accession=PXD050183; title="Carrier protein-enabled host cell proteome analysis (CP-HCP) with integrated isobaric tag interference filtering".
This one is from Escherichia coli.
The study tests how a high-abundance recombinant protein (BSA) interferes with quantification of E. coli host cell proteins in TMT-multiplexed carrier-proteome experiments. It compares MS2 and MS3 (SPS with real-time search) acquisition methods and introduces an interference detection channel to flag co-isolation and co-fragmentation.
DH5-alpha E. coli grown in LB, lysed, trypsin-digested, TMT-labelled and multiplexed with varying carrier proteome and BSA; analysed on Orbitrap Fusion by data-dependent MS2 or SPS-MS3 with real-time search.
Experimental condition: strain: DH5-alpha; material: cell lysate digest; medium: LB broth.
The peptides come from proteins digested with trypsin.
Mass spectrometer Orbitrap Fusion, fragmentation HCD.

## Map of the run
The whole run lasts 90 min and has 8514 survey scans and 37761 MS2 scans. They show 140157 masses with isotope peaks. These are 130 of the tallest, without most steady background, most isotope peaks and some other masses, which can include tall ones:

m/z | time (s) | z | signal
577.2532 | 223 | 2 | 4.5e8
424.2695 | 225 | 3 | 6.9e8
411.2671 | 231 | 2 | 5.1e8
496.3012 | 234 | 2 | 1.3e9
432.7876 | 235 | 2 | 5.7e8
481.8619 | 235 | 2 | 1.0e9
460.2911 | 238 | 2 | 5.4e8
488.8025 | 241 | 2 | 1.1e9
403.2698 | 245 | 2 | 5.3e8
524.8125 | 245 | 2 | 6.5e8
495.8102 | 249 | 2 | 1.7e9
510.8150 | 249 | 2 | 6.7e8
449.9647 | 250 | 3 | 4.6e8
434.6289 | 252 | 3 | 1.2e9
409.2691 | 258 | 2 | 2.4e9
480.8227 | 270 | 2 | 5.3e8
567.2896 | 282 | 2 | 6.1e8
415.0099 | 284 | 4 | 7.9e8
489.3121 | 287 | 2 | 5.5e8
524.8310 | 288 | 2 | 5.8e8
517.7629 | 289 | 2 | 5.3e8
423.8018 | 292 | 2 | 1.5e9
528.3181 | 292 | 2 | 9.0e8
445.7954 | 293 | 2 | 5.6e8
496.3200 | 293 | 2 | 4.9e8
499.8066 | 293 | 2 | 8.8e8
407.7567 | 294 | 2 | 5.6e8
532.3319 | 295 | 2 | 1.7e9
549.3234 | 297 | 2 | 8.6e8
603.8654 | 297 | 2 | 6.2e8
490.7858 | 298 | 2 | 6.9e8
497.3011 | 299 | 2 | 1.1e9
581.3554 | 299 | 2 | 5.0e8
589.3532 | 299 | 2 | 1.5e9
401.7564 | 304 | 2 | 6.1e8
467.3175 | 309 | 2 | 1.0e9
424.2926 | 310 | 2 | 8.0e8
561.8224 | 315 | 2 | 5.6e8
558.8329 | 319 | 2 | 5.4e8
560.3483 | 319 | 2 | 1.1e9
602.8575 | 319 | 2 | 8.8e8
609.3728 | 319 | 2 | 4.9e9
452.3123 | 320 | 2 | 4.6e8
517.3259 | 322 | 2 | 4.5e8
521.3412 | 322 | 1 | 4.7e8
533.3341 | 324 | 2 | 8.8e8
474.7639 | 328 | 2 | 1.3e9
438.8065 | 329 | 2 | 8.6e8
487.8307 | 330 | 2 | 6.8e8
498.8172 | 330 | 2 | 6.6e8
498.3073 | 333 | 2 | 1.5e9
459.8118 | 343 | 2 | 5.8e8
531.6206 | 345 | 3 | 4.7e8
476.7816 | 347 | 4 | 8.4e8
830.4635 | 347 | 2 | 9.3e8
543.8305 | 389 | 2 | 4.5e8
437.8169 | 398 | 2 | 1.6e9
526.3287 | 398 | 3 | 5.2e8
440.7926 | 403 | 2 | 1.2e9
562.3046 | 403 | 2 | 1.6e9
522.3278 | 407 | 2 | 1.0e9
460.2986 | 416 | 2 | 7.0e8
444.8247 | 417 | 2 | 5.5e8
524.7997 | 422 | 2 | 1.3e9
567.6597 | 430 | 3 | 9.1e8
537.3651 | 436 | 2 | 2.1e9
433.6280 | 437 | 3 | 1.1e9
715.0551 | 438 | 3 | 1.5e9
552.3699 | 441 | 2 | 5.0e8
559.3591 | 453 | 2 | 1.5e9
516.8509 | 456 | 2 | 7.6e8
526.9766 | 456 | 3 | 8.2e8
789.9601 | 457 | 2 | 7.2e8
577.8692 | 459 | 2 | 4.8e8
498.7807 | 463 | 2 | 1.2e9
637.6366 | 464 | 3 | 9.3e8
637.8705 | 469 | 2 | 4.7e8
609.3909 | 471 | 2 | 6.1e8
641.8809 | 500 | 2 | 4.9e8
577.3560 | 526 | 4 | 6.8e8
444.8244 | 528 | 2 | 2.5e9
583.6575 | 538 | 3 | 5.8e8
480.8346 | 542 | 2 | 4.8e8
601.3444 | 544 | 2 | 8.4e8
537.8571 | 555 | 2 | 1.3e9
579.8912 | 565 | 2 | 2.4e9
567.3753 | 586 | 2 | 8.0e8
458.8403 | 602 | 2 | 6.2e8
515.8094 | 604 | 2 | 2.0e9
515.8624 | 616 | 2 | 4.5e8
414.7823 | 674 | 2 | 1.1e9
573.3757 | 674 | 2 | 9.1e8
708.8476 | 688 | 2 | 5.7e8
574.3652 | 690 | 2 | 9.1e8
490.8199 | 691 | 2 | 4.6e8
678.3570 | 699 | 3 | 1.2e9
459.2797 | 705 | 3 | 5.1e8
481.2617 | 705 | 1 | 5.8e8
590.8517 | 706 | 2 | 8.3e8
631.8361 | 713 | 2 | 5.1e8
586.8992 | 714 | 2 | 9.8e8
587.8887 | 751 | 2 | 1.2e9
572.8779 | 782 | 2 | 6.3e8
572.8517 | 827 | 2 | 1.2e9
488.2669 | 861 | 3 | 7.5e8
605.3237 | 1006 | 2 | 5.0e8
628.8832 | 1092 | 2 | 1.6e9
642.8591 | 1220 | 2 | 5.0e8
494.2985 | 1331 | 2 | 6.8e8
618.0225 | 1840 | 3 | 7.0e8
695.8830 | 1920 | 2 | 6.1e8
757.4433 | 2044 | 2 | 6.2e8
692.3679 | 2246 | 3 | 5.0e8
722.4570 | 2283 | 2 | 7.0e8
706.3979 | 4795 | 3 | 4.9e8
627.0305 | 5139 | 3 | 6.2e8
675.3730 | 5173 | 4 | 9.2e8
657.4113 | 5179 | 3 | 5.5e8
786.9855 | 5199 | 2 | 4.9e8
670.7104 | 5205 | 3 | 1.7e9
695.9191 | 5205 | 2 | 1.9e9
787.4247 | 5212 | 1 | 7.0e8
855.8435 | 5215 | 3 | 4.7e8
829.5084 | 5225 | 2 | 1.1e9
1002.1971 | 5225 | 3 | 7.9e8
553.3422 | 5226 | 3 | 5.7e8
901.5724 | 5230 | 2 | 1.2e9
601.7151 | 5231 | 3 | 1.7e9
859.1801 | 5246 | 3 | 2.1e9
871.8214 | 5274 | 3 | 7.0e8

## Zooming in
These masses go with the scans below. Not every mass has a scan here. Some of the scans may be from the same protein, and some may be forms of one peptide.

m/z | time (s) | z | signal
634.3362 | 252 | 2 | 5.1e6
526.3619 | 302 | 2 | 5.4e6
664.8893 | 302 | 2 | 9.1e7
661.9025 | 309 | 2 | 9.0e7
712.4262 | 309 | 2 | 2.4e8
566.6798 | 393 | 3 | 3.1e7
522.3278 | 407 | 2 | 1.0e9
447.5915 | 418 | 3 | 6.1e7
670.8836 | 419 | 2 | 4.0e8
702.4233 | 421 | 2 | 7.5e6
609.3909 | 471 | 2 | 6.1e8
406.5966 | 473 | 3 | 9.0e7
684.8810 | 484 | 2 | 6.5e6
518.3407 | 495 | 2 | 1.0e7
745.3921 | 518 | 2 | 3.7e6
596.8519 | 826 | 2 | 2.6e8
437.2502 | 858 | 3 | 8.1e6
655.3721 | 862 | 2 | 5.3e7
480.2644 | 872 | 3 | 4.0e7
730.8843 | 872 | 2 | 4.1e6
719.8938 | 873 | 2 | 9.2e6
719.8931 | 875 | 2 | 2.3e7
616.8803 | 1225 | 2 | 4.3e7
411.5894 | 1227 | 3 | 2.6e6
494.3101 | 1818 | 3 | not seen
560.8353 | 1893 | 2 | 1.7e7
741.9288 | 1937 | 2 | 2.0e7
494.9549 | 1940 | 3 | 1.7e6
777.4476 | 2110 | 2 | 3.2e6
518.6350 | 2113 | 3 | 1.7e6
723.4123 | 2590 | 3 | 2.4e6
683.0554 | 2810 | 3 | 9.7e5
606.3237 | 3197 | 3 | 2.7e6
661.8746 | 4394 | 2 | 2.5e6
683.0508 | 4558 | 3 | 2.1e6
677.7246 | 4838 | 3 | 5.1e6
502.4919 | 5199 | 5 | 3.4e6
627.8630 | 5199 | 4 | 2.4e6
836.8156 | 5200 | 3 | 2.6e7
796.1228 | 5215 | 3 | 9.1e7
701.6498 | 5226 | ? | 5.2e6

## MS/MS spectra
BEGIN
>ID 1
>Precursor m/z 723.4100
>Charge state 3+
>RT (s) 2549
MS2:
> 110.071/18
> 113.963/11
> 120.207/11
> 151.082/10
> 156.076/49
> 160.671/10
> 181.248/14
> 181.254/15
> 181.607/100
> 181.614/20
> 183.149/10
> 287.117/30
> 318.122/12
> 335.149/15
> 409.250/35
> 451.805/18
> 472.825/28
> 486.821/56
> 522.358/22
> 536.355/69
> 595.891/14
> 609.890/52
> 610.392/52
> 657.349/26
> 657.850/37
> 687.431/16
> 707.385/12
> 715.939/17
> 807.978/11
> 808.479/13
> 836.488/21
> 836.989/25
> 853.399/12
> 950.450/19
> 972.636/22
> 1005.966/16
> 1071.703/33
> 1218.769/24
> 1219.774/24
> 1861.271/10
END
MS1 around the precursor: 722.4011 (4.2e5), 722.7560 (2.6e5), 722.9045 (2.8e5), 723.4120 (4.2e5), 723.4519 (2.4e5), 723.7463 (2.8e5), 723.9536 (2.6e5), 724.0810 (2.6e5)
Match: [TMT6plex]-K[TMT6plex]LNSAVFPGGQGGPLMH
Confidence in the match: high, 99%
Could also be: none found
Explained peaks: 110.071 -> imm H, 156.076 -> y1, 287.117 -> y2, 486.821 -> b5^2, 536.355 -> b6^2, 609.890 -> b7^2, 610.392 -> b7^2+i, 807.978 -> b12^2, 808.479 -> b12^2+i, 836.488 -> b13^2, 836.989 -> b13^2+i, 853.399 -> y9, 950.450 -> y10, 972.636 -> b5, 1071.703 -> b6, 1218.769 -> b7, 1219.774 -> b7+i

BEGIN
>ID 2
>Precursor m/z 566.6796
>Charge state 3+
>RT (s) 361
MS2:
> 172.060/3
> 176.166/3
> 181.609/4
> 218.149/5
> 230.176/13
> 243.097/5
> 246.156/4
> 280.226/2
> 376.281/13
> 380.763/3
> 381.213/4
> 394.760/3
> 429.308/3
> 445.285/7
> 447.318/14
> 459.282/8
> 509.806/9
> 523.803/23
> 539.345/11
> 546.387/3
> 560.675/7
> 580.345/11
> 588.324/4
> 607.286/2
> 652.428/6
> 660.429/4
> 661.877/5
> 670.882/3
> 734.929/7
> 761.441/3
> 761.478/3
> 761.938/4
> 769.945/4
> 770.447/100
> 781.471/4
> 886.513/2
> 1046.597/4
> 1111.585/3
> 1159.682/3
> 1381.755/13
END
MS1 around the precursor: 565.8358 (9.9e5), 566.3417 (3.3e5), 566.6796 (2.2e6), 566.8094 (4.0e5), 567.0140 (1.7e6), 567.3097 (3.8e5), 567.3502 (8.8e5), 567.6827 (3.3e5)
Match: [TMT6plex]-K[TMT6plex]GGSEELYK[TMT6plex]
Confidence in the match: high, 99%
Could also be: none found
Explained peaks: 376.281 -> y1, 394.760 -> b4^2, 459.282 -> b5^2, 523.803 -> b6^2, 539.345 -> y2, 560.675 -> prec-H2O^3, 580.345 -> b7^2, 652.428 -> y3, 661.877 -> b8^2, 781.471 -> y4, 1046.597 -> b6, 1111.585 -> y8, 1159.682 -> b7

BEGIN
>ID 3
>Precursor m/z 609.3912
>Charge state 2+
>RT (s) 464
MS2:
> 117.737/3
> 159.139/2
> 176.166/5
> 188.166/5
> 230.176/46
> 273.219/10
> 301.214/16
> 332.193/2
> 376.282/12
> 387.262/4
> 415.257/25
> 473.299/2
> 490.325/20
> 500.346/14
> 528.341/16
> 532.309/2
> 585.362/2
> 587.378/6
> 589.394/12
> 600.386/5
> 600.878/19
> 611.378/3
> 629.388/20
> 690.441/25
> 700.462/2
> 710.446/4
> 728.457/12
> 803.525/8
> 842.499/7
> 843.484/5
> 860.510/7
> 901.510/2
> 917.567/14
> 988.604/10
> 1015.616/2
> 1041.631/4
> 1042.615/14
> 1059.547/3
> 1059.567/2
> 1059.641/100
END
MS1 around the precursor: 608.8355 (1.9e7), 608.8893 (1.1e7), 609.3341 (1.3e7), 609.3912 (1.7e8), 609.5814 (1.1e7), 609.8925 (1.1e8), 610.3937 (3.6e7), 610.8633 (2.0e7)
Match: [TMT6plex]-ANITVNK[TMT6plex]
Confidence in the match: high, 99%
Could also be: none found
Explained peaks: 273.219 -> a1, 301.214 -> b1, 376.282 -> y1, 387.262 -> a2, 415.257 -> b2, 473.299 -> y2-NH3, 490.325 -> y2, 500.346 -> a3, 528.341 -> b3, 589.394 -> y3, 600.386 -> prec-H2O^2, 600.878 -> prec-NH3^2, 611.378 -> b4-H2O, 629.388 -> b4, 690.441 -> y4, 700.462 -> a5, 710.446 -> b5-H2O, 728.457 -> b5, 803.525 -> y5, 842.499 -> b6, 917.567 -> y6

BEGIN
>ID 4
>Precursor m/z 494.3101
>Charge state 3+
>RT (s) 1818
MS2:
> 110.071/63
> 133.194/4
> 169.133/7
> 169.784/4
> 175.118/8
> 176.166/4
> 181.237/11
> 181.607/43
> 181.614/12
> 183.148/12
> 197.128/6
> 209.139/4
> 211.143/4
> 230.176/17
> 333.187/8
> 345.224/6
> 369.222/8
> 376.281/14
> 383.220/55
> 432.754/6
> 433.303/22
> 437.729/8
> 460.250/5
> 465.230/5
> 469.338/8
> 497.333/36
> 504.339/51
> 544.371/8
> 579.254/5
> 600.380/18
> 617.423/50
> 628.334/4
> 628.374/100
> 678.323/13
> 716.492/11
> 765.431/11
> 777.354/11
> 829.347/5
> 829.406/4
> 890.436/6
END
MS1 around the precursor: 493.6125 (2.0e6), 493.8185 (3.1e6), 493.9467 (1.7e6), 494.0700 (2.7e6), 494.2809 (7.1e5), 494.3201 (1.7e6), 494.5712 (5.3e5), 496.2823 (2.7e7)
Match: [TMT6plex]-GPLMHVIAGK[TMT6plex]
Confidence in the match: high, 99%
Could also be: none found
Explained peaks: 110.071 -> imm H, 376.281 -> y1, 383.220 -> b5^2, 432.754 -> b6^2, 433.303 -> y2, 469.338 -> a3, 497.333 -> b3, 504.339 -> y3, 600.380 -> a4, 617.423 -> y4, 628.374 -> b4, 716.492 -> y5, 765.431 -> b5

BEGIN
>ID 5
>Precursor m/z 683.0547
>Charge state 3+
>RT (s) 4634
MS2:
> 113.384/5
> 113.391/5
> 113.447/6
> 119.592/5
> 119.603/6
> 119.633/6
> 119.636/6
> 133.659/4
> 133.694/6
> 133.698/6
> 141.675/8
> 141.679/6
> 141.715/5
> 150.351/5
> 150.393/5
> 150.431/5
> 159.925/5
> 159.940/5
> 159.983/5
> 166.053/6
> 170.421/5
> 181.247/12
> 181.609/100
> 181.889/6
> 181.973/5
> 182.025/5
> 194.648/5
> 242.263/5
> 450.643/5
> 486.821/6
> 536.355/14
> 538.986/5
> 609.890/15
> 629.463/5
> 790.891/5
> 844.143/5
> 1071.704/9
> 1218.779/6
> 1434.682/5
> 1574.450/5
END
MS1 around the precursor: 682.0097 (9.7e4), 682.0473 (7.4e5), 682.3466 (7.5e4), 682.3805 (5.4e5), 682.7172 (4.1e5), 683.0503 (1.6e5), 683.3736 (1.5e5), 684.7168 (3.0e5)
Against scan 1, the neutral mass is about 121.07 Da lighter. The peaks in common include that scan's b5^2, b6, b6^2, b7 and b7^2. Shifted by that mass: that scan's y2 to 166.053 (y1 here).
Match: [TMT6plex]-K[TMT6plex]LNSAVFPGGQGGPLM[Oxidation]
Confidence in the match: medium, 65%
Could also be: something unlisted (very low, 35%)
Explained peaks: 166.053 -> y1, 486.821 -> b5^2, 536.355 -> b6^2, 609.890 -> b7^2, 1071.704 -> b6, 1218.779 -> b7

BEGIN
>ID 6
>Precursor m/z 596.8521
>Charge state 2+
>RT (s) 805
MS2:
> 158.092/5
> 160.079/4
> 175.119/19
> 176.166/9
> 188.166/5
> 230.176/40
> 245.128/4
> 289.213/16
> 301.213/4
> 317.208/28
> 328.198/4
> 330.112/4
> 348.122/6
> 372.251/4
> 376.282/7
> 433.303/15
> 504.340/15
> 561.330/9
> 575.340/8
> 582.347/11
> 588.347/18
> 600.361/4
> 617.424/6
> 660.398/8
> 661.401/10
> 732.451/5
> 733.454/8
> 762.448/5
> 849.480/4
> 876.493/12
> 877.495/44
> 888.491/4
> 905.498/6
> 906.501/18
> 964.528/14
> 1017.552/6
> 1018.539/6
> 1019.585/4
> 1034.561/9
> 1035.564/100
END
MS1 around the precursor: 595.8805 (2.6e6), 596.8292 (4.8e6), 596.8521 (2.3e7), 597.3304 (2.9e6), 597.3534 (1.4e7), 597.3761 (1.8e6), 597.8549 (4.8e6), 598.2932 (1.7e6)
Match: [TMT6plex]-SPFVTSGIR
Confidence in the match: high, 99%
Could also be: none found
Explained peaks: 158.092 -> y1-NH3, 175.119 -> y1, 289.213 -> a1, 317.208 -> b1, 328.198 -> y3-NH3, 561.330 -> b3, 588.347 -> prec-NH3^2, 660.398 -> b4, 876.493 -> y8, 905.498 -> b7

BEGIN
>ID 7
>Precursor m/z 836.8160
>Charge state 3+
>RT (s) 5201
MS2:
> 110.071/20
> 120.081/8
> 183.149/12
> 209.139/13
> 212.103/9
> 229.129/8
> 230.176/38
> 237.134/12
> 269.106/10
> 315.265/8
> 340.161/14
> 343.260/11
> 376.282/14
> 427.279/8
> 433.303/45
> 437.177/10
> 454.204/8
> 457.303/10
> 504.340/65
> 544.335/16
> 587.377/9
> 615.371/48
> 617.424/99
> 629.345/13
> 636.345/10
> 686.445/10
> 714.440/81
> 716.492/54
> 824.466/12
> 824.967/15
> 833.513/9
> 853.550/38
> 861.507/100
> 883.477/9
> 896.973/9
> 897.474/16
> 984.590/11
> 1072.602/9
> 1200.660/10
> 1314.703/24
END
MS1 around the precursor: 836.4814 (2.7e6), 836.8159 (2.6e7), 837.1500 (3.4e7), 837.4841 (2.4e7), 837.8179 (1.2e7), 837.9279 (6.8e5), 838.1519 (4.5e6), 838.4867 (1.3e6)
Relative to scan 4, the neutral mass is about 1027.52 Da heavier. Recurring here: scan 4's y1, y2, y3, y4 and y5. Shifted by that mass, divided by the ion's charge: scan 4's b5^2 to 896.973 (b16^2 here).
Match: [TMT6plex]-LNSAVFPGGQGGPLMHVIAGK[TMT6plex]
Confidence in the match: high, 99%
Could also be: none found
Explained peaks: 110.071 -> imm H, 120.081 -> imm F, 209.139 -> int HV-CO, 212.103 -> int PGG, 237.134 -> int HV, 269.106 -> int MH, 315.265 -> a1, 340.161 -> int PGGQ, 343.260 -> b1, 376.282 -> y1, 427.279 -> y6^2, 433.303 -> y2, 454.204 -> int PGGQGG, 457.303 -> b2, 504.340 -> y3, 544.335 -> b3, 587.377 -> a4, 615.371 -> b4, 617.424 -> y4, 686.445 -> a5, 714.440 -> b5, 716.492 -> y5, 824.466 -> y15^2, 824.967 -> y15^2+i, 833.513 -> a6, 853.550 -> y6, 861.507 -> b6, 896.973 -> b16^2, 897.474 -> b16^2+i, 984.590 -> y7, 1072.602 -> b9, 1200.660 -> b10, 1314.703 -> b12

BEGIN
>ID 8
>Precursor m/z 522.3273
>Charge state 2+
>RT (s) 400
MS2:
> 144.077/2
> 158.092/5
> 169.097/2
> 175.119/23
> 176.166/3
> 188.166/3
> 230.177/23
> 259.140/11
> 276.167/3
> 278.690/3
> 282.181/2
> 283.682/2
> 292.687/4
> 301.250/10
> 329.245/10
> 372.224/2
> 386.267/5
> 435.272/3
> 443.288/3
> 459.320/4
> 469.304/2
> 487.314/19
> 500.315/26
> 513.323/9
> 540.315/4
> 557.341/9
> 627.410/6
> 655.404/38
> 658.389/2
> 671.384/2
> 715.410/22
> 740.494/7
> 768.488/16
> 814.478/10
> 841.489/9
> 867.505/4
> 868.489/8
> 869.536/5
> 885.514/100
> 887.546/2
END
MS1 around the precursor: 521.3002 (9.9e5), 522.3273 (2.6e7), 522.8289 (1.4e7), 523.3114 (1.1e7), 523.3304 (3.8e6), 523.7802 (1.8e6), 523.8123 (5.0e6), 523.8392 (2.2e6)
Match: [TMT6plex]-VGTPAITR
Confidence in the match: high, 99%
Could also be: none found
Explained peaks: 158.092 -> y1-NH3, 169.097 -> int PA, 175.119 -> y1, 259.140 -> y2-NH3, 276.167 -> y2, 282.181 -> int PAI, 372.224 -> y3-NH3, 386.267 -> b2, 459.320 -> a3, 469.304 -> b3-H2O, 487.314 -> b3, 513.323 -> prec-H2O^2, 540.315 -> y5-NH3, 557.341 -> y5, 627.410 -> a5, 655.404 -> b5, 658.389 -> y6, 715.410 -> y7, 740.494 -> a6, 768.488 -> b6, 869.536 -> b7

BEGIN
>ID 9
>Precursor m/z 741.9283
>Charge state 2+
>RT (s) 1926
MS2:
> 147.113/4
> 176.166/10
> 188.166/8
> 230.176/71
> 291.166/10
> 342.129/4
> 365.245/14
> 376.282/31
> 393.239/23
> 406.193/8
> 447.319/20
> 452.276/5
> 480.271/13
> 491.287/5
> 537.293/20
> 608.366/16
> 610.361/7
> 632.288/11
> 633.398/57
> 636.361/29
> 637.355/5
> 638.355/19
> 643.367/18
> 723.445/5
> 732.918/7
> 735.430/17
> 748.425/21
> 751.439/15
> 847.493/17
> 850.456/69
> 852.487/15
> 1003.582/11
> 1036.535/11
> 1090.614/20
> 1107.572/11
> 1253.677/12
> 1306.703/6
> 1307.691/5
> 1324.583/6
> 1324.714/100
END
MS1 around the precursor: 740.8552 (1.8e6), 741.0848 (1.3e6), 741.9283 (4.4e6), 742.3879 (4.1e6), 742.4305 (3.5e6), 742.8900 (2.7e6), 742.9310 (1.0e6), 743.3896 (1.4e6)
Match: [TMT6plex]-YSGVVDWAK[TMT6plex]
Confidence in the match: high, 99%
Could also be: none found
Explained peaks: 365.245 -> a1, 376.282 -> y1, 393.239 -> b1, 447.319 -> y2, 452.276 -> a2, 480.271 -> b2, 537.293 -> b3, 608.366 -> a4, 633.398 -> y3, 636.361 -> b4, 732.918 -> prec-H2O^2, 735.430 -> b5, 748.425 -> y4, 847.493 -> y5, 850.456 -> b6, 1003.582 -> y7, 1036.535 -> b7, 1090.614 -> y8, 1107.572 -> b8

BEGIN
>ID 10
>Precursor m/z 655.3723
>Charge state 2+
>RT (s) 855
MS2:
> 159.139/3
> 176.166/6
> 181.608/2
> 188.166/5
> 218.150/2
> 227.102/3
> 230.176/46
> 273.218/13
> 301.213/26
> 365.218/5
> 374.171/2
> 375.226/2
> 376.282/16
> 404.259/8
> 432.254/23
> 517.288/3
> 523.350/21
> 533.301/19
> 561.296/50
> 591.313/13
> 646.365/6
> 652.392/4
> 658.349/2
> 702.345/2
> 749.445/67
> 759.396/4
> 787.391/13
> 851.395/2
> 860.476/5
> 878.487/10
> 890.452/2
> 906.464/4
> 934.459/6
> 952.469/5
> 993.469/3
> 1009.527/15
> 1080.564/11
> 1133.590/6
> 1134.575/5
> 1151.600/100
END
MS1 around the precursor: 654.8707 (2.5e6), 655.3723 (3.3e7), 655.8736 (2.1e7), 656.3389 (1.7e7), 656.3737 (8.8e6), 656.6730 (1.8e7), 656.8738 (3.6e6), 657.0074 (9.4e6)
Match: [TMT6plex]-AMEPEFK[TMT6plex]
Confidence in the match: high, 99%
Could also be: none found
Explained peaks: 227.102 -> int EP, 273.218 -> a1, 301.213 -> b1, 375.226 -> y4^2, 376.282 -> y1, 404.259 -> a2, 432.254 -> b2, 523.350 -> y2, 533.301 -> a3, 561.296 -> b3, 646.365 -> prec-H2O^2, 652.392 -> y3, 658.349 -> b4, 749.445 -> y4, 759.396 -> a5, 787.391 -> b5, 860.476 -> y5-H2O, 878.487 -> y5, 906.464 -> a6, 934.459 -> b6, 1009.527 -> y6

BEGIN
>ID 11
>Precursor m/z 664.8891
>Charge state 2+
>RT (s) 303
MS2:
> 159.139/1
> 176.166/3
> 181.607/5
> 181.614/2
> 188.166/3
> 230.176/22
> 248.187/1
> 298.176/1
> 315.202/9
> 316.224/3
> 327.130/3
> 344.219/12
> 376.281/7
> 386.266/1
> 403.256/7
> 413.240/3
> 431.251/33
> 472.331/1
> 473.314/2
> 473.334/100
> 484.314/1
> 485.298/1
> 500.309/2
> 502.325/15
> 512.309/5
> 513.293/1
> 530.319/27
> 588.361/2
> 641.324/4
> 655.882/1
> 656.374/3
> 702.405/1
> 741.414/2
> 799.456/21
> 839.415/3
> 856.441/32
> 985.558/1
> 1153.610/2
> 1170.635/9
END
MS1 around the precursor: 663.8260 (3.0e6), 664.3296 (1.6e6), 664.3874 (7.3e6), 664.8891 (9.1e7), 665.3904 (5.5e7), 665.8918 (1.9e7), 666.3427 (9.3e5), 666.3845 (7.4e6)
Match: [TMT6plex]-NSVPNDPK[TMT6plex]
Confidence in the match: high, 99%
Could also be: none found
Explained peaks: 316.224 -> a1, 344.219 -> b1, 376.281 -> y1, 403.256 -> a2, 413.240 -> b2-H2O, 431.251 -> b2, 473.334 -> y2, 502.325 -> a3, 512.309 -> b3-H2O, 513.293 -> b3-NH3, 530.319 -> b3, 588.361 -> y3, 655.882 -> prec-H2O^2, 656.374 -> prec-NH3^2, 702.405 -> y4, 741.414 -> b5, 799.456 -> y5, 839.415 -> b6-NH3, 856.441 -> b6, 985.558 -> y7

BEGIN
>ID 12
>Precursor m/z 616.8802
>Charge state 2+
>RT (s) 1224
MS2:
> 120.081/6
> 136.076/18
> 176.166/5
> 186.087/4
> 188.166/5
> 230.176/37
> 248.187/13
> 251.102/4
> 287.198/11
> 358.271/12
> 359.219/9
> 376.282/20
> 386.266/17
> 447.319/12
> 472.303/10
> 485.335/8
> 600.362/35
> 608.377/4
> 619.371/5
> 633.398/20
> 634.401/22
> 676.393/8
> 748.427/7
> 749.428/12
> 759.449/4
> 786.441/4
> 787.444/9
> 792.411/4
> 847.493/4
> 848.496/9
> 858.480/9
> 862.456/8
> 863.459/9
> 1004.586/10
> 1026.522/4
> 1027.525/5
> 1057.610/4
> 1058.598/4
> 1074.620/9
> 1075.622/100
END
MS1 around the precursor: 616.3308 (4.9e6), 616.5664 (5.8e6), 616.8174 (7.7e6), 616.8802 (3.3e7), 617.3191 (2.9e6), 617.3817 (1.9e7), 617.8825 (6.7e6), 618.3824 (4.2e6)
Compared with scan 9, the neutral mass is about 250.10 Da lighter. Recurring here: scan 9's y1, y2, y3, y4 and y5. Shifted by that mass: that scan's b3 to 287.198 (b1 here), b4 to 386.266 (b2 here), b5 to 485.335 (b3 here), b6 to 600.362 (b4 here), b7 to 786.441 (b5 here).
Match: [TMT6plex]-GVVDWAK[TMT6plex]
Confidence in the match: high, 99%
Could also be: none found
Explained peaks: 287.198 -> b1, 358.271 -> a2, 376.282 -> y1, 386.266 -> b2, 447.319 -> y2, 485.335 -> b3, 600.362 -> b4, 608.377 -> prec-NH3^2, 633.398 -> y3, 748.427 -> y4, 786.441 -> b5, 847.493 -> y5

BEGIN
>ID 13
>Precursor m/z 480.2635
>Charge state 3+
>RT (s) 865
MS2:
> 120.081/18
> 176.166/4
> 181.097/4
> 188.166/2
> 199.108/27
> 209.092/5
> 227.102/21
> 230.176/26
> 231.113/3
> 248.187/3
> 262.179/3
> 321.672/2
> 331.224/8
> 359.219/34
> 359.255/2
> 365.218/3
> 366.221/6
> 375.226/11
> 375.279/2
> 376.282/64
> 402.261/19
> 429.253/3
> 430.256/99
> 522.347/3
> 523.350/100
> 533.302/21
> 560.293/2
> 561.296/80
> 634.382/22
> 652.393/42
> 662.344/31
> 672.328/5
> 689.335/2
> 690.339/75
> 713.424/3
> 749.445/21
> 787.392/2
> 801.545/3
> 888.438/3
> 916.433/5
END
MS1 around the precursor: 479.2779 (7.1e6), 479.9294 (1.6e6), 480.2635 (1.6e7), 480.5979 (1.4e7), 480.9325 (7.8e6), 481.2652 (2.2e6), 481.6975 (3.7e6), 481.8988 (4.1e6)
Against scan 10, the neutral mass is about 129.04 Da heavier. Recurring here: that scan's y1, y2, y3, y4 and y4^2. Moved by the same mass: that scan's b1 to 430.256 (b2 here), b2 to 561.296 (b3 here), b3 to 690.339 (b4 here), b4 to 787.392 (b5 here), b5 to 916.433 (b6 here).
Match: [TMT6plex]-EAMEPEFK[TMT6plex]
Confidence in the match: high, 99%
Could also be: none found
Explained peaks: 120.081 -> imm F, 199.108 -> int EP-CO, 209.092 -> int EP-H2O, 227.102 -> int EP, 262.179 -> y2^2, 331.224 -> a1, 359.219 -> b1, 359.255 -> y1-NH3, 366.221 -> y4-H2O^2, 375.226 -> y4^2, 376.282 -> y1, 402.261 -> a2, 430.256 -> b2, 523.350 -> y2, 533.302 -> a3, 561.296 -> b3, 634.382 -> y3-H2O, 652.393 -> y3, 662.344 -> a4, 672.328 -> b4-H2O, 690.339 -> b4, 749.445 -> y4, 787.392 -> b5, 888.438 -> a6, 916.433 -> b6

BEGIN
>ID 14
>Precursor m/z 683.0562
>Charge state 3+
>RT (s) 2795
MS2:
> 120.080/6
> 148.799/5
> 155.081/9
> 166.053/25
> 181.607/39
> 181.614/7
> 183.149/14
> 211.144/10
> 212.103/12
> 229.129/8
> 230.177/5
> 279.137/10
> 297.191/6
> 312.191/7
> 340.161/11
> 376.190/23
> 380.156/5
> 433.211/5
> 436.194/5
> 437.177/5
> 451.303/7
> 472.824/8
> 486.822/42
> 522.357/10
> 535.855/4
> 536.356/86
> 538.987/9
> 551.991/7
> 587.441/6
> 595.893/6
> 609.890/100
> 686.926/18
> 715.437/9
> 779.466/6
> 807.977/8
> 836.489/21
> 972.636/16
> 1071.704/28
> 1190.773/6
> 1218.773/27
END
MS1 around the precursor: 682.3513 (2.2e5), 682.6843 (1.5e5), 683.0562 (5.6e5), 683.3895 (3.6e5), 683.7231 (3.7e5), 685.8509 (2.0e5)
Compared with scan 1, this peptide measures about 121.06 Da lighter. Recurring here: scan 1's b5, b5^2, b6, b6^2, b7, b7^2, b12^2 and b13^2. Moved by the same mass: scan 1's y2 to 166.053 (y1 here).
Match: [TMT6plex]-K[TMT6plex]LNSAVFPGGQGGPLM[Oxidation]
Confidence in the match: high, 99%
Could also be: none found
Explained peaks: 120.080 -> imm F, 155.081 -> int PG, 166.053 -> y1, 183.149 -> int PL-CO, 211.144 -> int PL, 212.103 -> int PGG, 279.137 -> y2, 340.161 -> int PGGQ, 376.190 -> y3, 433.211 -> y4, 451.303 -> b4^2, 486.822 -> b5^2, 536.356 -> b6^2, 587.441 -> b1, 609.890 -> b7^2, 686.926 -> b9^2, 715.437 -> b10^2, 779.466 -> b11^2, 807.977 -> b12^2, 836.489 -> b13^2, 972.636 -> b5, 1071.704 -> b6, 1190.773 -> a7, 1218.773 -> b7

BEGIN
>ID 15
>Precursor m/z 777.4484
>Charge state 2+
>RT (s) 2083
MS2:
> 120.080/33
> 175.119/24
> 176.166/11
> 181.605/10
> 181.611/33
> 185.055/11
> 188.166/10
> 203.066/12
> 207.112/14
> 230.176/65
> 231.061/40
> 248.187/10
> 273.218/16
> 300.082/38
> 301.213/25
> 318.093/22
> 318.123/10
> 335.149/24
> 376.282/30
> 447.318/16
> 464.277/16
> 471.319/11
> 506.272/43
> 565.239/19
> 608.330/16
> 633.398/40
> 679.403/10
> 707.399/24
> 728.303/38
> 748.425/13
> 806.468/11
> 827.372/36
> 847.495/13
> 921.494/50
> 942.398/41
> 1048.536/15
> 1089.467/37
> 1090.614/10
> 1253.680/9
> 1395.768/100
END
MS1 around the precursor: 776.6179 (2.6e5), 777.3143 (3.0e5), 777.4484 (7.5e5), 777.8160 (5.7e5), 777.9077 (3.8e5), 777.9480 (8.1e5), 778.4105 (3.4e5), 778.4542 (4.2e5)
Compared with scan 9, the neutral mass is about 71.04 Da heavier. Shared peaks include that scan's y1, y2, y3, y4, y5 and y8. Moved by the same mass: scan 9's b1 to 464.277 (b2 here), b3 to 608.330 (b4 here), b4 to 707.399 (b5 here), b5 to 806.468 (b6 here), b6 to 921.494 (b7 here).
Match: [TMT6plex]-AYSGVVDWAK[TMT6plex]
Confidence in the match: high, 99%
Could also be: none found
Explained peaks: 273.218 -> a1, 301.213 -> b1, 376.282 -> y1, 447.318 -> y2, 464.277 -> b2, 608.330 -> b4, 633.398 -> y3, 679.403 -> a5, 707.399 -> b5, 748.425 -> y4, 806.468 -> b6, 847.495 -> y5, 921.494 -> b7, 1090.614 -> y8, 1253.680 -> y9

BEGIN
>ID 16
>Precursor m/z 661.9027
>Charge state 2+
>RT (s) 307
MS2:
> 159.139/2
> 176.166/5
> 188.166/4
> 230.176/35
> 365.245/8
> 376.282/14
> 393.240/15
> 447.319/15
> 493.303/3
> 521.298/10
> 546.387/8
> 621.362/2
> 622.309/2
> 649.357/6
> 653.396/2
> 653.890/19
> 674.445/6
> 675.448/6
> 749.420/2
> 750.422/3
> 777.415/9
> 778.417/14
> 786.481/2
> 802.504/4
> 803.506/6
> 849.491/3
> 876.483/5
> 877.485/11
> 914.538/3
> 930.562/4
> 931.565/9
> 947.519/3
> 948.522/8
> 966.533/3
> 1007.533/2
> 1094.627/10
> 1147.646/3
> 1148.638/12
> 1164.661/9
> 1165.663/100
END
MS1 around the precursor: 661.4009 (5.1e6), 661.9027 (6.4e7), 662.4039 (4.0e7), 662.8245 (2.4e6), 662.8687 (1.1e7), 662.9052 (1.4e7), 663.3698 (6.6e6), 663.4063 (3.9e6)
Match: [TMT6plex]-YQQQVAK[TMT6plex]
Confidence in the match: high, 99%
Could also be: none found
Explained peaks: 365.245 -> a1, 376.282 -> y1, 393.240 -> b1, 447.319 -> y2, 493.303 -> a2, 521.298 -> b2, 546.387 -> y3, 621.362 -> a3, 649.357 -> b3, 653.396 -> prec-NH3^2, 674.445 -> y4, 749.420 -> a4, 777.415 -> b4, 802.504 -> y5, 876.483 -> b5, 930.562 -> y6, 947.519 -> b6

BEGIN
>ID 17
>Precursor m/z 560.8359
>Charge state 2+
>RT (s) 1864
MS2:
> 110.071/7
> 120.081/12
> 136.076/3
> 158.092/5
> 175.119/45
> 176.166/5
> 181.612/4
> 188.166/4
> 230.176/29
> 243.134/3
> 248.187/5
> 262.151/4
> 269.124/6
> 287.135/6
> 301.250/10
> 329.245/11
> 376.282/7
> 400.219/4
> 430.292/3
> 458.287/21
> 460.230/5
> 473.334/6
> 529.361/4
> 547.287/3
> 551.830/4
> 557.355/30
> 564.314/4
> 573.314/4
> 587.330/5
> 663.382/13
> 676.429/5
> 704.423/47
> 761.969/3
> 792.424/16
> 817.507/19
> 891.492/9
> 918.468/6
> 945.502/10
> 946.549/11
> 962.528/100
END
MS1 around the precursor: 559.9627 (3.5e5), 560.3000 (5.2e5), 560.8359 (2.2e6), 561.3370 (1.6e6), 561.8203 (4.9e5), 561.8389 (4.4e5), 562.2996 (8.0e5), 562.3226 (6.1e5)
Match: [TMT6plex]-VEVFLER
Confidence in the match: high, 99%
Could also be: none found
Explained peaks: 120.081 -> imm F, 158.092 -> y1-NH3, 175.119 -> y1, 243.134 -> int LE, 287.135 -> y2-NH3, 301.250 -> a1, 329.245 -> b1, 400.219 -> y3-NH3, 430.292 -> a2, 458.287 -> b2, 529.361 -> a3, 547.287 -> y4-NH3, 551.830 -> prec-H2O^2, 557.355 -> b3, 564.314 -> y4, 663.382 -> y5, 676.429 -> a4, 704.423 -> b4, 792.424 -> y6, 817.507 -> b5, 946.549 -> b6

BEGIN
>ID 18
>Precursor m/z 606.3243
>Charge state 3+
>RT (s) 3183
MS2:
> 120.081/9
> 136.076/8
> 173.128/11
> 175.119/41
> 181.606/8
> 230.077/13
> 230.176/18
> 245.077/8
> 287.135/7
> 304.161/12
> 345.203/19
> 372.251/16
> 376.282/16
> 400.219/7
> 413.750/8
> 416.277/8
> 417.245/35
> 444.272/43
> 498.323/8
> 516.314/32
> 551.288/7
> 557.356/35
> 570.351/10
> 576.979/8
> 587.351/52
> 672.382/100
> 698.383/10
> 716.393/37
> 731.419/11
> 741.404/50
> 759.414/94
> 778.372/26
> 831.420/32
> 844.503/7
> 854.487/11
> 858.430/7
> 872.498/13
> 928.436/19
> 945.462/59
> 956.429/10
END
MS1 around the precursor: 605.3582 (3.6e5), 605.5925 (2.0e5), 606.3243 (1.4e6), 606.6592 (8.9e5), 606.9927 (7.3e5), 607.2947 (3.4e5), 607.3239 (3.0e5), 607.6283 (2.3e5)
Match: [TMT6plex]-DVLDSINDEAVIER
Confidence in the match: high, 99%
Could also be: none found
Explained peaks: 175.119 -> y1, 230.077 -> int ND, 245.077 -> int DE, 287.135 -> y2-NH3, 304.161 -> y2, 400.219 -> y3-NH3, 417.245 -> y3, 516.314 -> y4, 587.351 -> y5, 672.382 -> b4, 698.383 -> y6-H2O, 716.393 -> y6, 741.404 -> b5-H2O, 759.414 -> b5, 831.420 -> y7, 844.503 -> a6, 854.487 -> b6-H2O, 872.498 -> b6, 928.436 -> y8-NH3, 945.462 -> y8

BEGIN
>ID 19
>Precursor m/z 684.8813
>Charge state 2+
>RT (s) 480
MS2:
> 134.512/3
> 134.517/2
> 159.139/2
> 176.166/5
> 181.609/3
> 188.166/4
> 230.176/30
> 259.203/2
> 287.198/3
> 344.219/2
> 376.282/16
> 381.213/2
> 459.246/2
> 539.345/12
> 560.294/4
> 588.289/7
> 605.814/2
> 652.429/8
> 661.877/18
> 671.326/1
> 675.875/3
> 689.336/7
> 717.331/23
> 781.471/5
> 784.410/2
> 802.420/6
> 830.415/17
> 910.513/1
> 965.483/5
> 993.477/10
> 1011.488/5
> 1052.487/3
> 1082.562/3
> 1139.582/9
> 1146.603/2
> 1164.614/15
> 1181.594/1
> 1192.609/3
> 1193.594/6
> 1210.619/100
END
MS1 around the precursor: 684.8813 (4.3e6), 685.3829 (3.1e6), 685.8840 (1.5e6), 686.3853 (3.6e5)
Against scan 2, this peptide measures about 329.27 Da lighter. Shared peaks include scan 2's y1, y2, y3 and y4. Moved by the same mass: that scan's b6 to 717.331 (b5 here), b7 to 830.415 (b6 here).
Match: [TMT6plex]-GGS[Formyl]EELYK[TMT6plex]
Confidence in the match: fairly high, 90%
Could also be: none found
Explained peaks: 259.203 -> a1, 287.198 -> b1, 344.219 -> b2, 376.282 -> y1, 459.246 -> b3, 539.345 -> y2, 560.294 -> a4, 588.289 -> b4, 652.429 -> y3, 675.875 -> prec-H2O^2, 689.336 -> a5, 717.331 -> b5, 781.471 -> y4, 802.420 -> a6, 830.415 -> b6, 910.513 -> y5, 965.483 -> a7, 993.477 -> b7, 1082.562 -> y7

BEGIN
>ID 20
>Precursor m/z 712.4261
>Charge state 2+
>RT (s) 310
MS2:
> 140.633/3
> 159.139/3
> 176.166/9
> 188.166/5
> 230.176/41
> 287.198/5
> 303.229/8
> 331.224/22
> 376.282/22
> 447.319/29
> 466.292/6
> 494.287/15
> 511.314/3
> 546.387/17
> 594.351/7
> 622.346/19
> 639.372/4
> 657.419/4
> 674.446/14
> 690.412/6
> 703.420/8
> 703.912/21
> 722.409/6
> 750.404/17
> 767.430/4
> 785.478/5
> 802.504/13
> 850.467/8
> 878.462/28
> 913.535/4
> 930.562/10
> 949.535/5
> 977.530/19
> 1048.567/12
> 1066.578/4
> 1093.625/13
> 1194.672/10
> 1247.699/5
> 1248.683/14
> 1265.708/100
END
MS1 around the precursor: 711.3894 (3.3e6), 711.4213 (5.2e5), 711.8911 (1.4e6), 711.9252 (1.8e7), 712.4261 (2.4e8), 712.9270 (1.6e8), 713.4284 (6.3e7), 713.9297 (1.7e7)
Against scan 16, this peptide measures about 101.05 Da heavier. The two peak together, so the shorter may have broken off the longer in the ion source. Shared peaks include scan 16's y1, y2, y3, y4, y5 and y6. Moved by the same mass: scan 16's b1 to 494.287 (b2 here), b2 to 622.346 (b3 here), b3 to 750.404 (b4 here), b4 to 878.462 (b5 here), b5 to 977.530 (b6 here).
Match: [TMT6plex]-TYQQQVAK[TMT6plex]
Confidence in the match: high, 99%
Could also be: none found
Explained peaks: 303.229 -> a1, 331.224 -> b1, 376.282 -> y1, 447.319 -> y2, 466.292 -> a2, 494.287 -> b2, 546.387 -> y3, 594.351 -> a3, 622.346 -> b3, 657.419 -> y4-NH3, 674.446 -> y4, 703.420 -> prec-H2O^2, 703.912 -> prec-NH3^2, 722.409 -> a4, 750.404 -> b4, 785.478 -> y5-NH3, 802.504 -> y5, 850.467 -> a5, 878.462 -> b5, 913.535 -> y6-NH3, 930.562 -> y6, 949.535 -> a6, 977.530 -> b6, 1048.567 -> b7, 1093.625 -> y7

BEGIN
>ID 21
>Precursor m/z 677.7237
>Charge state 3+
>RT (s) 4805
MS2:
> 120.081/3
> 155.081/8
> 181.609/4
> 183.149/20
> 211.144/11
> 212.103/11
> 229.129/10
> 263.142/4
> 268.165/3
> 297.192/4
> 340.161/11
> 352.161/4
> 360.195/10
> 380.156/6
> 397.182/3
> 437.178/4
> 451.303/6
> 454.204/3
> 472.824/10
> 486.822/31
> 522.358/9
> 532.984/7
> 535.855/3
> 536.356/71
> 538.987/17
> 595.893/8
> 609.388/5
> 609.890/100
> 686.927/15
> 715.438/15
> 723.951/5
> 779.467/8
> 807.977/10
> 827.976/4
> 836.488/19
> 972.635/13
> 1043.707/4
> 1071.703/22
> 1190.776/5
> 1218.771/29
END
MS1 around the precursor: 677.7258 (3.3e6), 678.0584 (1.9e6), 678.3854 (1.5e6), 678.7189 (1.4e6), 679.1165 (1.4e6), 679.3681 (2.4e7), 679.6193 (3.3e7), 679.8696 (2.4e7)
Relative to scan 14, this peptide measures about 16.00 Da lighter. The peaks in common include that scan's b6^2, b7, b7^2, b9^2, b10^2, b11^2, b12^2 and b13^2. Moved by the same mass: scan 14's y2 to 263.142, y3 to 360.195.
Match: [TMT6plex]-K[TMT6plex]LNSAVFPGGQGGPLM
Confidence in the match: high, 99%
Could also be: none found
Explained peaks: 120.081 -> imm F, 155.081 -> int PG, 183.149 -> int PL-CO, 211.144 -> int PL, 212.103 -> int PGG, 263.142 -> y2, 268.165 -> int GPL, 360.195 -> y3, 451.303 -> b4^2, 486.822 -> b5^2, 536.356 -> b6^2, 609.890 -> b7^2, 686.927 -> b9^2, 715.438 -> b10^2, 779.467 -> b11^2, 807.977 -> b12^2, 827.976 -> b13-NH3^2, 836.488 -> b13^2, 972.635 -> b5, 1043.707 -> a6, 1071.703 -> b6, 1190.776 -> a7, 1218.771 -> b7

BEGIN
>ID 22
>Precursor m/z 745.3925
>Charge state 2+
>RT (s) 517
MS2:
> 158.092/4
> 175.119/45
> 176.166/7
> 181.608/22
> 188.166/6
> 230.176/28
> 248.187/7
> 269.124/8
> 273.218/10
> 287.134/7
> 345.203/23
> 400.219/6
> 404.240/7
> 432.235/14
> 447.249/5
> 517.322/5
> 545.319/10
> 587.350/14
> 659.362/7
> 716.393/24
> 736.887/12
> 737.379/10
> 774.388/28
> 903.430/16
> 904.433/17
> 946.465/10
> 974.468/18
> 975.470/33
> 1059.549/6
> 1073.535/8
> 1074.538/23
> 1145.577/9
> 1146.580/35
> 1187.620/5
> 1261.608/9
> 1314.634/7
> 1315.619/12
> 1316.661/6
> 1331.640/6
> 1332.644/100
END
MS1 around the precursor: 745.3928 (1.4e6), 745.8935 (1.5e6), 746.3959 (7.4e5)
Relative to scan 18, the neutral mass is about 327.18 Da lighter. Shared peaks include that scan's y1, y5 and y6. Shifted by that mass: that scan's b4 to 345.203 (b1 here), b5 to 432.235 (b2 here), b6 to 545.319 (b3 here).
Match: [TMT6plex]-DSINDEAVIER
Confidence in the match: high, 99%
Could also be: none found
Explained peaks: 158.092 -> y1-NH3, 175.119 -> y1, 287.134 -> y2-NH3, 345.203 -> b1, 400.219 -> y3-NH3, 404.240 -> a2, 432.235 -> b2, 517.322 -> a3, 545.319 -> b3, 587.350 -> y5, 659.362 -> b4, 716.393 -> y6, 736.887 -> prec-NH3^2, 774.388 -> b5, 903.430 -> b6, 904.433 -> b6+i, 974.468 -> b7, 1073.535 -> b8, 1145.577 -> y10

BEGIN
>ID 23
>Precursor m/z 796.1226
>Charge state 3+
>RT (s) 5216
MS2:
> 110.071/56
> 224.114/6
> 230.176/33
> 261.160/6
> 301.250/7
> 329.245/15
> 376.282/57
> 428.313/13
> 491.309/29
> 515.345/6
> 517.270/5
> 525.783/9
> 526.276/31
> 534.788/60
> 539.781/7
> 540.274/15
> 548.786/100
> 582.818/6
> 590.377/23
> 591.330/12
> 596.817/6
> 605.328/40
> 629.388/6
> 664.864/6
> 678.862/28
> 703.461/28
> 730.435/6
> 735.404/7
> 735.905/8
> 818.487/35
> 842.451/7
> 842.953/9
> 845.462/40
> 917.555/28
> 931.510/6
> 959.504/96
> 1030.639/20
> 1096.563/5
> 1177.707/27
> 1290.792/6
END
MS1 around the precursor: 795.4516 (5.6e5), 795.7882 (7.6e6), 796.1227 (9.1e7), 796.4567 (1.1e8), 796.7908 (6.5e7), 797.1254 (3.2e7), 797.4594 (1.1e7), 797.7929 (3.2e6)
Match: [TMT6plex]-VVSGGTDNHLFLVDLVDK[TMT6plex]
Confidence in the match: high, 99%
Could also be: none found
Explained peaks: 110.071 -> imm H, 261.160 -> int LF, 301.250 -> a1, 329.245 -> b1, 376.282 -> y1, 428.313 -> b2, 491.309 -> y2, 515.345 -> b3, 539.781 -> b9-H2O^2, 540.274 -> b9-NH3^2, 548.786 -> b9^2, 590.377 -> y3, 596.817 -> b10-NH3^2, 605.328 -> b10^2, 629.388 -> b5, 678.862 -> b11^2, 703.461 -> y4, 730.435 -> b6, 735.404 -> b12^2, 735.905 -> b12^2+i, 818.487 -> y5, 842.451 -> b14^2, 842.953 -> b14^2+i, 845.462 -> b7, 917.555 -> y6, 931.510 -> a8, 959.504 -> b8, 1030.639 -> y7, 1096.563 -> b9, 1177.707 -> y8, 1290.792 -> y9

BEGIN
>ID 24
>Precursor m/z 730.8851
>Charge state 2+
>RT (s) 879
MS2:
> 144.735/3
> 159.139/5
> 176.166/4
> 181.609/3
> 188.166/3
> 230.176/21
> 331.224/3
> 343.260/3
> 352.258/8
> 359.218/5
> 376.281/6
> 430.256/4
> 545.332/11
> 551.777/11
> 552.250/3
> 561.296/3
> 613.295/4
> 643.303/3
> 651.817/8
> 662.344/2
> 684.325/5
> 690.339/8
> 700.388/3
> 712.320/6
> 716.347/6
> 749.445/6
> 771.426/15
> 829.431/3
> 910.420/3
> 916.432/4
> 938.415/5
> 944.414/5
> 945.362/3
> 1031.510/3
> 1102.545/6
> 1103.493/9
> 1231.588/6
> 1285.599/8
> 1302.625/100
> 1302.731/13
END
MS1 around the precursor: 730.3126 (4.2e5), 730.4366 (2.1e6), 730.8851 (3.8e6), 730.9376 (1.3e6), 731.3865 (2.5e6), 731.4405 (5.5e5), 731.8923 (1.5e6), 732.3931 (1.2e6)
Against scan 13, the neutral mass is about 21.99 Da heavier. Shared peaks include that scan's b1, b2, b3, b4 and y1. Shifted by that mass: scan 13's b6 to 938.415, y4 to 771.426.
Match: [TMT6plex]-EAMEPEFK[TMT6plex] + a sodium ion in place of a proton (+21.982 Da) (site open)
Confidence in the match: fairly high, 90%
Could also be: none found
Explained peaks: 331.224 -> a1, 359.218 -> b1, 376.281 -> y1, 430.256 -> b2, 551.777 -> y7^2, 561.296 -> b3, 662.344 -> a4, 690.339 -> b4, 771.426 -> y4, 910.420 -> a6, 938.415 -> b6, 1031.510 -> y6, 1102.545 -> y7

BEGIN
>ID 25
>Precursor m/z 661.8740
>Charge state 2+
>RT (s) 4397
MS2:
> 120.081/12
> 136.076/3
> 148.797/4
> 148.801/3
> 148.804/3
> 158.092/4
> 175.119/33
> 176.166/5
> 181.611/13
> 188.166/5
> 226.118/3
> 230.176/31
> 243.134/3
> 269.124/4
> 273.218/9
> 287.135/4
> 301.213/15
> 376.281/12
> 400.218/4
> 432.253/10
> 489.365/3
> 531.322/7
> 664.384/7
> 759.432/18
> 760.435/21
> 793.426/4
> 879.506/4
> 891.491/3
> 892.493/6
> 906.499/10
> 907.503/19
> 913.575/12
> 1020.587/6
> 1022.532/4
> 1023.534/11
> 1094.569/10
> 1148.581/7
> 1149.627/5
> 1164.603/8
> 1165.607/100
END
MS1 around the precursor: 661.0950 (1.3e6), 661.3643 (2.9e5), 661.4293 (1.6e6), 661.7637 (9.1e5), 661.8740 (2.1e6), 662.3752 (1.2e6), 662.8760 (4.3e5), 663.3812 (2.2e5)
Relative to scan 17, the neutral mass is about 202.08 Da heavier. Recurring here: that scan's y1. Shifted by that mass: scan 17's b1 to 531.322 (b3 here), b3 to 759.432 (b5 here), b4 to 906.499 (b6 here).
Match: [TMT6plex]-AMVEVFLER
Confidence in the match: high, 99%
Could also be: none found
Explained peaks: 120.081 -> imm F, 158.092 -> y1-NH3, 175.119 -> y1, 273.218 -> a1, 287.135 -> y2-NH3, 301.213 -> b1, 400.218 -> y3-NH3, 432.253 -> b2, 531.322 -> b3, 759.432 -> b5, 891.491 -> y7, 906.499 -> b6, 1022.532 -> y8

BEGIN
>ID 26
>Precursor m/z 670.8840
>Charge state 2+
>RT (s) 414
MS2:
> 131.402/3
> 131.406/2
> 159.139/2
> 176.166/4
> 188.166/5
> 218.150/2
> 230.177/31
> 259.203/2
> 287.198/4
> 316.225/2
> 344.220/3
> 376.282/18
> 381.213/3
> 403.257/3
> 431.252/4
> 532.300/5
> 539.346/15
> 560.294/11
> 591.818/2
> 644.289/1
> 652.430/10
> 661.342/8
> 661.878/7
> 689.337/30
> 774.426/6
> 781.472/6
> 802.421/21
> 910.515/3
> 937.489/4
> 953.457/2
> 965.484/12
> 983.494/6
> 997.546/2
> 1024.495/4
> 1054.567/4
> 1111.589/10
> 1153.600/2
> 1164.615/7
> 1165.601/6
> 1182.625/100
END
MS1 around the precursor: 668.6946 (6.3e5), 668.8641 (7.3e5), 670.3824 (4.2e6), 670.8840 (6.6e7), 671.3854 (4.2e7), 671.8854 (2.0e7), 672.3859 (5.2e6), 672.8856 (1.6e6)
Compared with scan 19, the neutral mass is about 27.99 Da lighter. The peaks in common include that scan's b1, b2, y1, y2, y3, y4 and y5. Shifted by that mass: scan 19's b3 to 431.252, b4 to 560.294, b5 to 689.337, b6 to 802.421, b7 to 965.484.
Match: [TMT6plex]-GGSEELYK[TMT6plex]
Confidence in the match: high, 99%
Could also be: none found
Explained peaks: 259.203 -> a1, 287.198 -> b1, 316.225 -> a2, 344.220 -> b2, 376.282 -> y1, 403.257 -> a3, 431.252 -> b3, 532.300 -> a4, 539.346 -> y2, 560.294 -> b4, 652.430 -> y3, 661.342 -> a5, 661.878 -> prec-H2O^2, 689.337 -> b5, 774.426 -> a6, 781.472 -> y4, 802.421 -> b6, 910.515 -> y5, 937.489 -> a7, 965.484 -> b7, 997.546 -> y6, 1054.567 -> y7

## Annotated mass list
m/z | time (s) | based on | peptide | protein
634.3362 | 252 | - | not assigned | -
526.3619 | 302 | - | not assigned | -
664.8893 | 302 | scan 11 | [TMT6plex]-NSVPNDPK[TMT6plex] | glyA
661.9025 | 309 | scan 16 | [TMT6plex]-YQQQVAK[TMT6plex] | glyA
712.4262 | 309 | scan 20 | [TMT6plex]-TYQQQVAK[TMT6plex] | glyA
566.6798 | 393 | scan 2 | [TMT6plex]-K[TMT6plex]GGSEELYK[TMT6plex] | glyA
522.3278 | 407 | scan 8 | [TMT6plex]-VGTPAITR | glyA
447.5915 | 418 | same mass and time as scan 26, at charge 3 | [TMT6plex]-GGSEELYK[TMT6plex] | glyA
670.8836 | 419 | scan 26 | [TMT6plex]-GGSEELYK[TMT6plex] | glyA
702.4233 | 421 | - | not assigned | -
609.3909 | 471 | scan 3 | [TMT6plex]-ANITVNK[TMT6plex] | glyA
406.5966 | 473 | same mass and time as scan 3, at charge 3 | [TMT6plex]-ANITVNK[TMT6plex] | glyA
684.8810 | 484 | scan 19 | [TMT6plex]-GGS[Formyl]EELYK[TMT6plex] | glyA
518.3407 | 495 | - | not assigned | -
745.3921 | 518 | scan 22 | [TMT6plex]-DSINDEAVIER | glyA
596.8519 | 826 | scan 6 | [TMT6plex]-SPFVTSGIR | glyA
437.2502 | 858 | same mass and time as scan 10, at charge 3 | [TMT6plex]-AMEPEFK[TMT6plex] | glyA
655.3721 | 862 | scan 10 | [TMT6plex]-AMEPEFK[TMT6plex] | glyA
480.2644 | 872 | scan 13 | [TMT6plex]-EAMEPEFK[TMT6plex] | glyA
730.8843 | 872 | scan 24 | [TMT6plex]-EAMEPEFK[TMT6plex] plus a sodium ion in place of a proton (+21.982 Da), site not determined | glyA
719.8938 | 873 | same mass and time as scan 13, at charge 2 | [TMT6plex]-EAMEPEFK[TMT6plex] | glyA
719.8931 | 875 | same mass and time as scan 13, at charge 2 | [TMT6plex]-EAMEPEFK[TMT6plex] | glyA
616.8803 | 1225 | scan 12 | [TMT6plex]-GVVDWAK[TMT6plex] | glyA
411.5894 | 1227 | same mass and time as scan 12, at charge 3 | [TMT6plex]-GVVDWAK[TMT6plex] | glyA
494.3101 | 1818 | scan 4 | [TMT6plex]-GPLMHVIAGK[TMT6plex] | glyA
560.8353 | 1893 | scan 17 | [TMT6plex]-VEVFLER | glyA
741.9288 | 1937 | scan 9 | [TMT6plex]-YSGVVDWAK[TMT6plex] | glyA
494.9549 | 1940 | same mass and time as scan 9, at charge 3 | [TMT6plex]-YSGVVDWAK[TMT6plex] | glyA
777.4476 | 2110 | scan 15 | [TMT6plex]-AYSGVVDWAK[TMT6plex] | glyA
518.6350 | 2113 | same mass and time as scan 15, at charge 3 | [TMT6plex]-AYSGVVDWAK[TMT6plex] | glyA
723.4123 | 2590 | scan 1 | [TMT6plex]-K[TMT6plex]LNSAVFPGGQGGPLMH | glyA
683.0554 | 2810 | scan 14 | [TMT6plex]-K[TMT6plex]LNSAVFPGGQGGPLM[Oxidation] | glyA
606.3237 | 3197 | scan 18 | [TMT6plex]-DVLDSINDEAVIER | glyA
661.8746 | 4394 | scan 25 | [TMT6plex]-AMVEVFLER | glyA
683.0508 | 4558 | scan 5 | [TMT6plex]-K[TMT6plex]LNSAVFPGGQGGPLM[Oxidation] (uncertain) | glyA, if the peptide is right
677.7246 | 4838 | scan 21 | [TMT6plex]-K[TMT6plex]LNSAVFPGGQGGPLM | glyA
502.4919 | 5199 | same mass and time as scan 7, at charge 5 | [TMT6plex]-LNSAVFPGGQGGPLMHVIAGK[TMT6plex] | glyA
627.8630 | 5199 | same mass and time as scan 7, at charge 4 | [TMT6plex]-LNSAVFPGGQGGPLMHVIAGK[TMT6plex] | glyA
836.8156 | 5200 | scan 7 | [TMT6plex]-LNSAVFPGGQGGPLMHVIAGK[TMT6plex] | glyA
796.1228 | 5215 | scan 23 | [TMT6plex]-VVSGGTDNHLFLVDLVDK[TMT6plex] | glyA
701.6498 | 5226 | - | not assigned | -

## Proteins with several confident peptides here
- Scans 1, 2, 3, 4, 6, 7, 8, 9, 10, 11, 12, 13, 14, 15, 16, 17, 18, 19, 20, 21, 22, 23, 24, 25 and 26: 22 peptides of Serine hydroxymethyltransferase (glyA, Q8XA55). These scans cover residues 176-185, 242-272, 278-293, 297-305, 309-326, 340-371 and 388-401 of its 417 residues. Scan 5 may belong here too.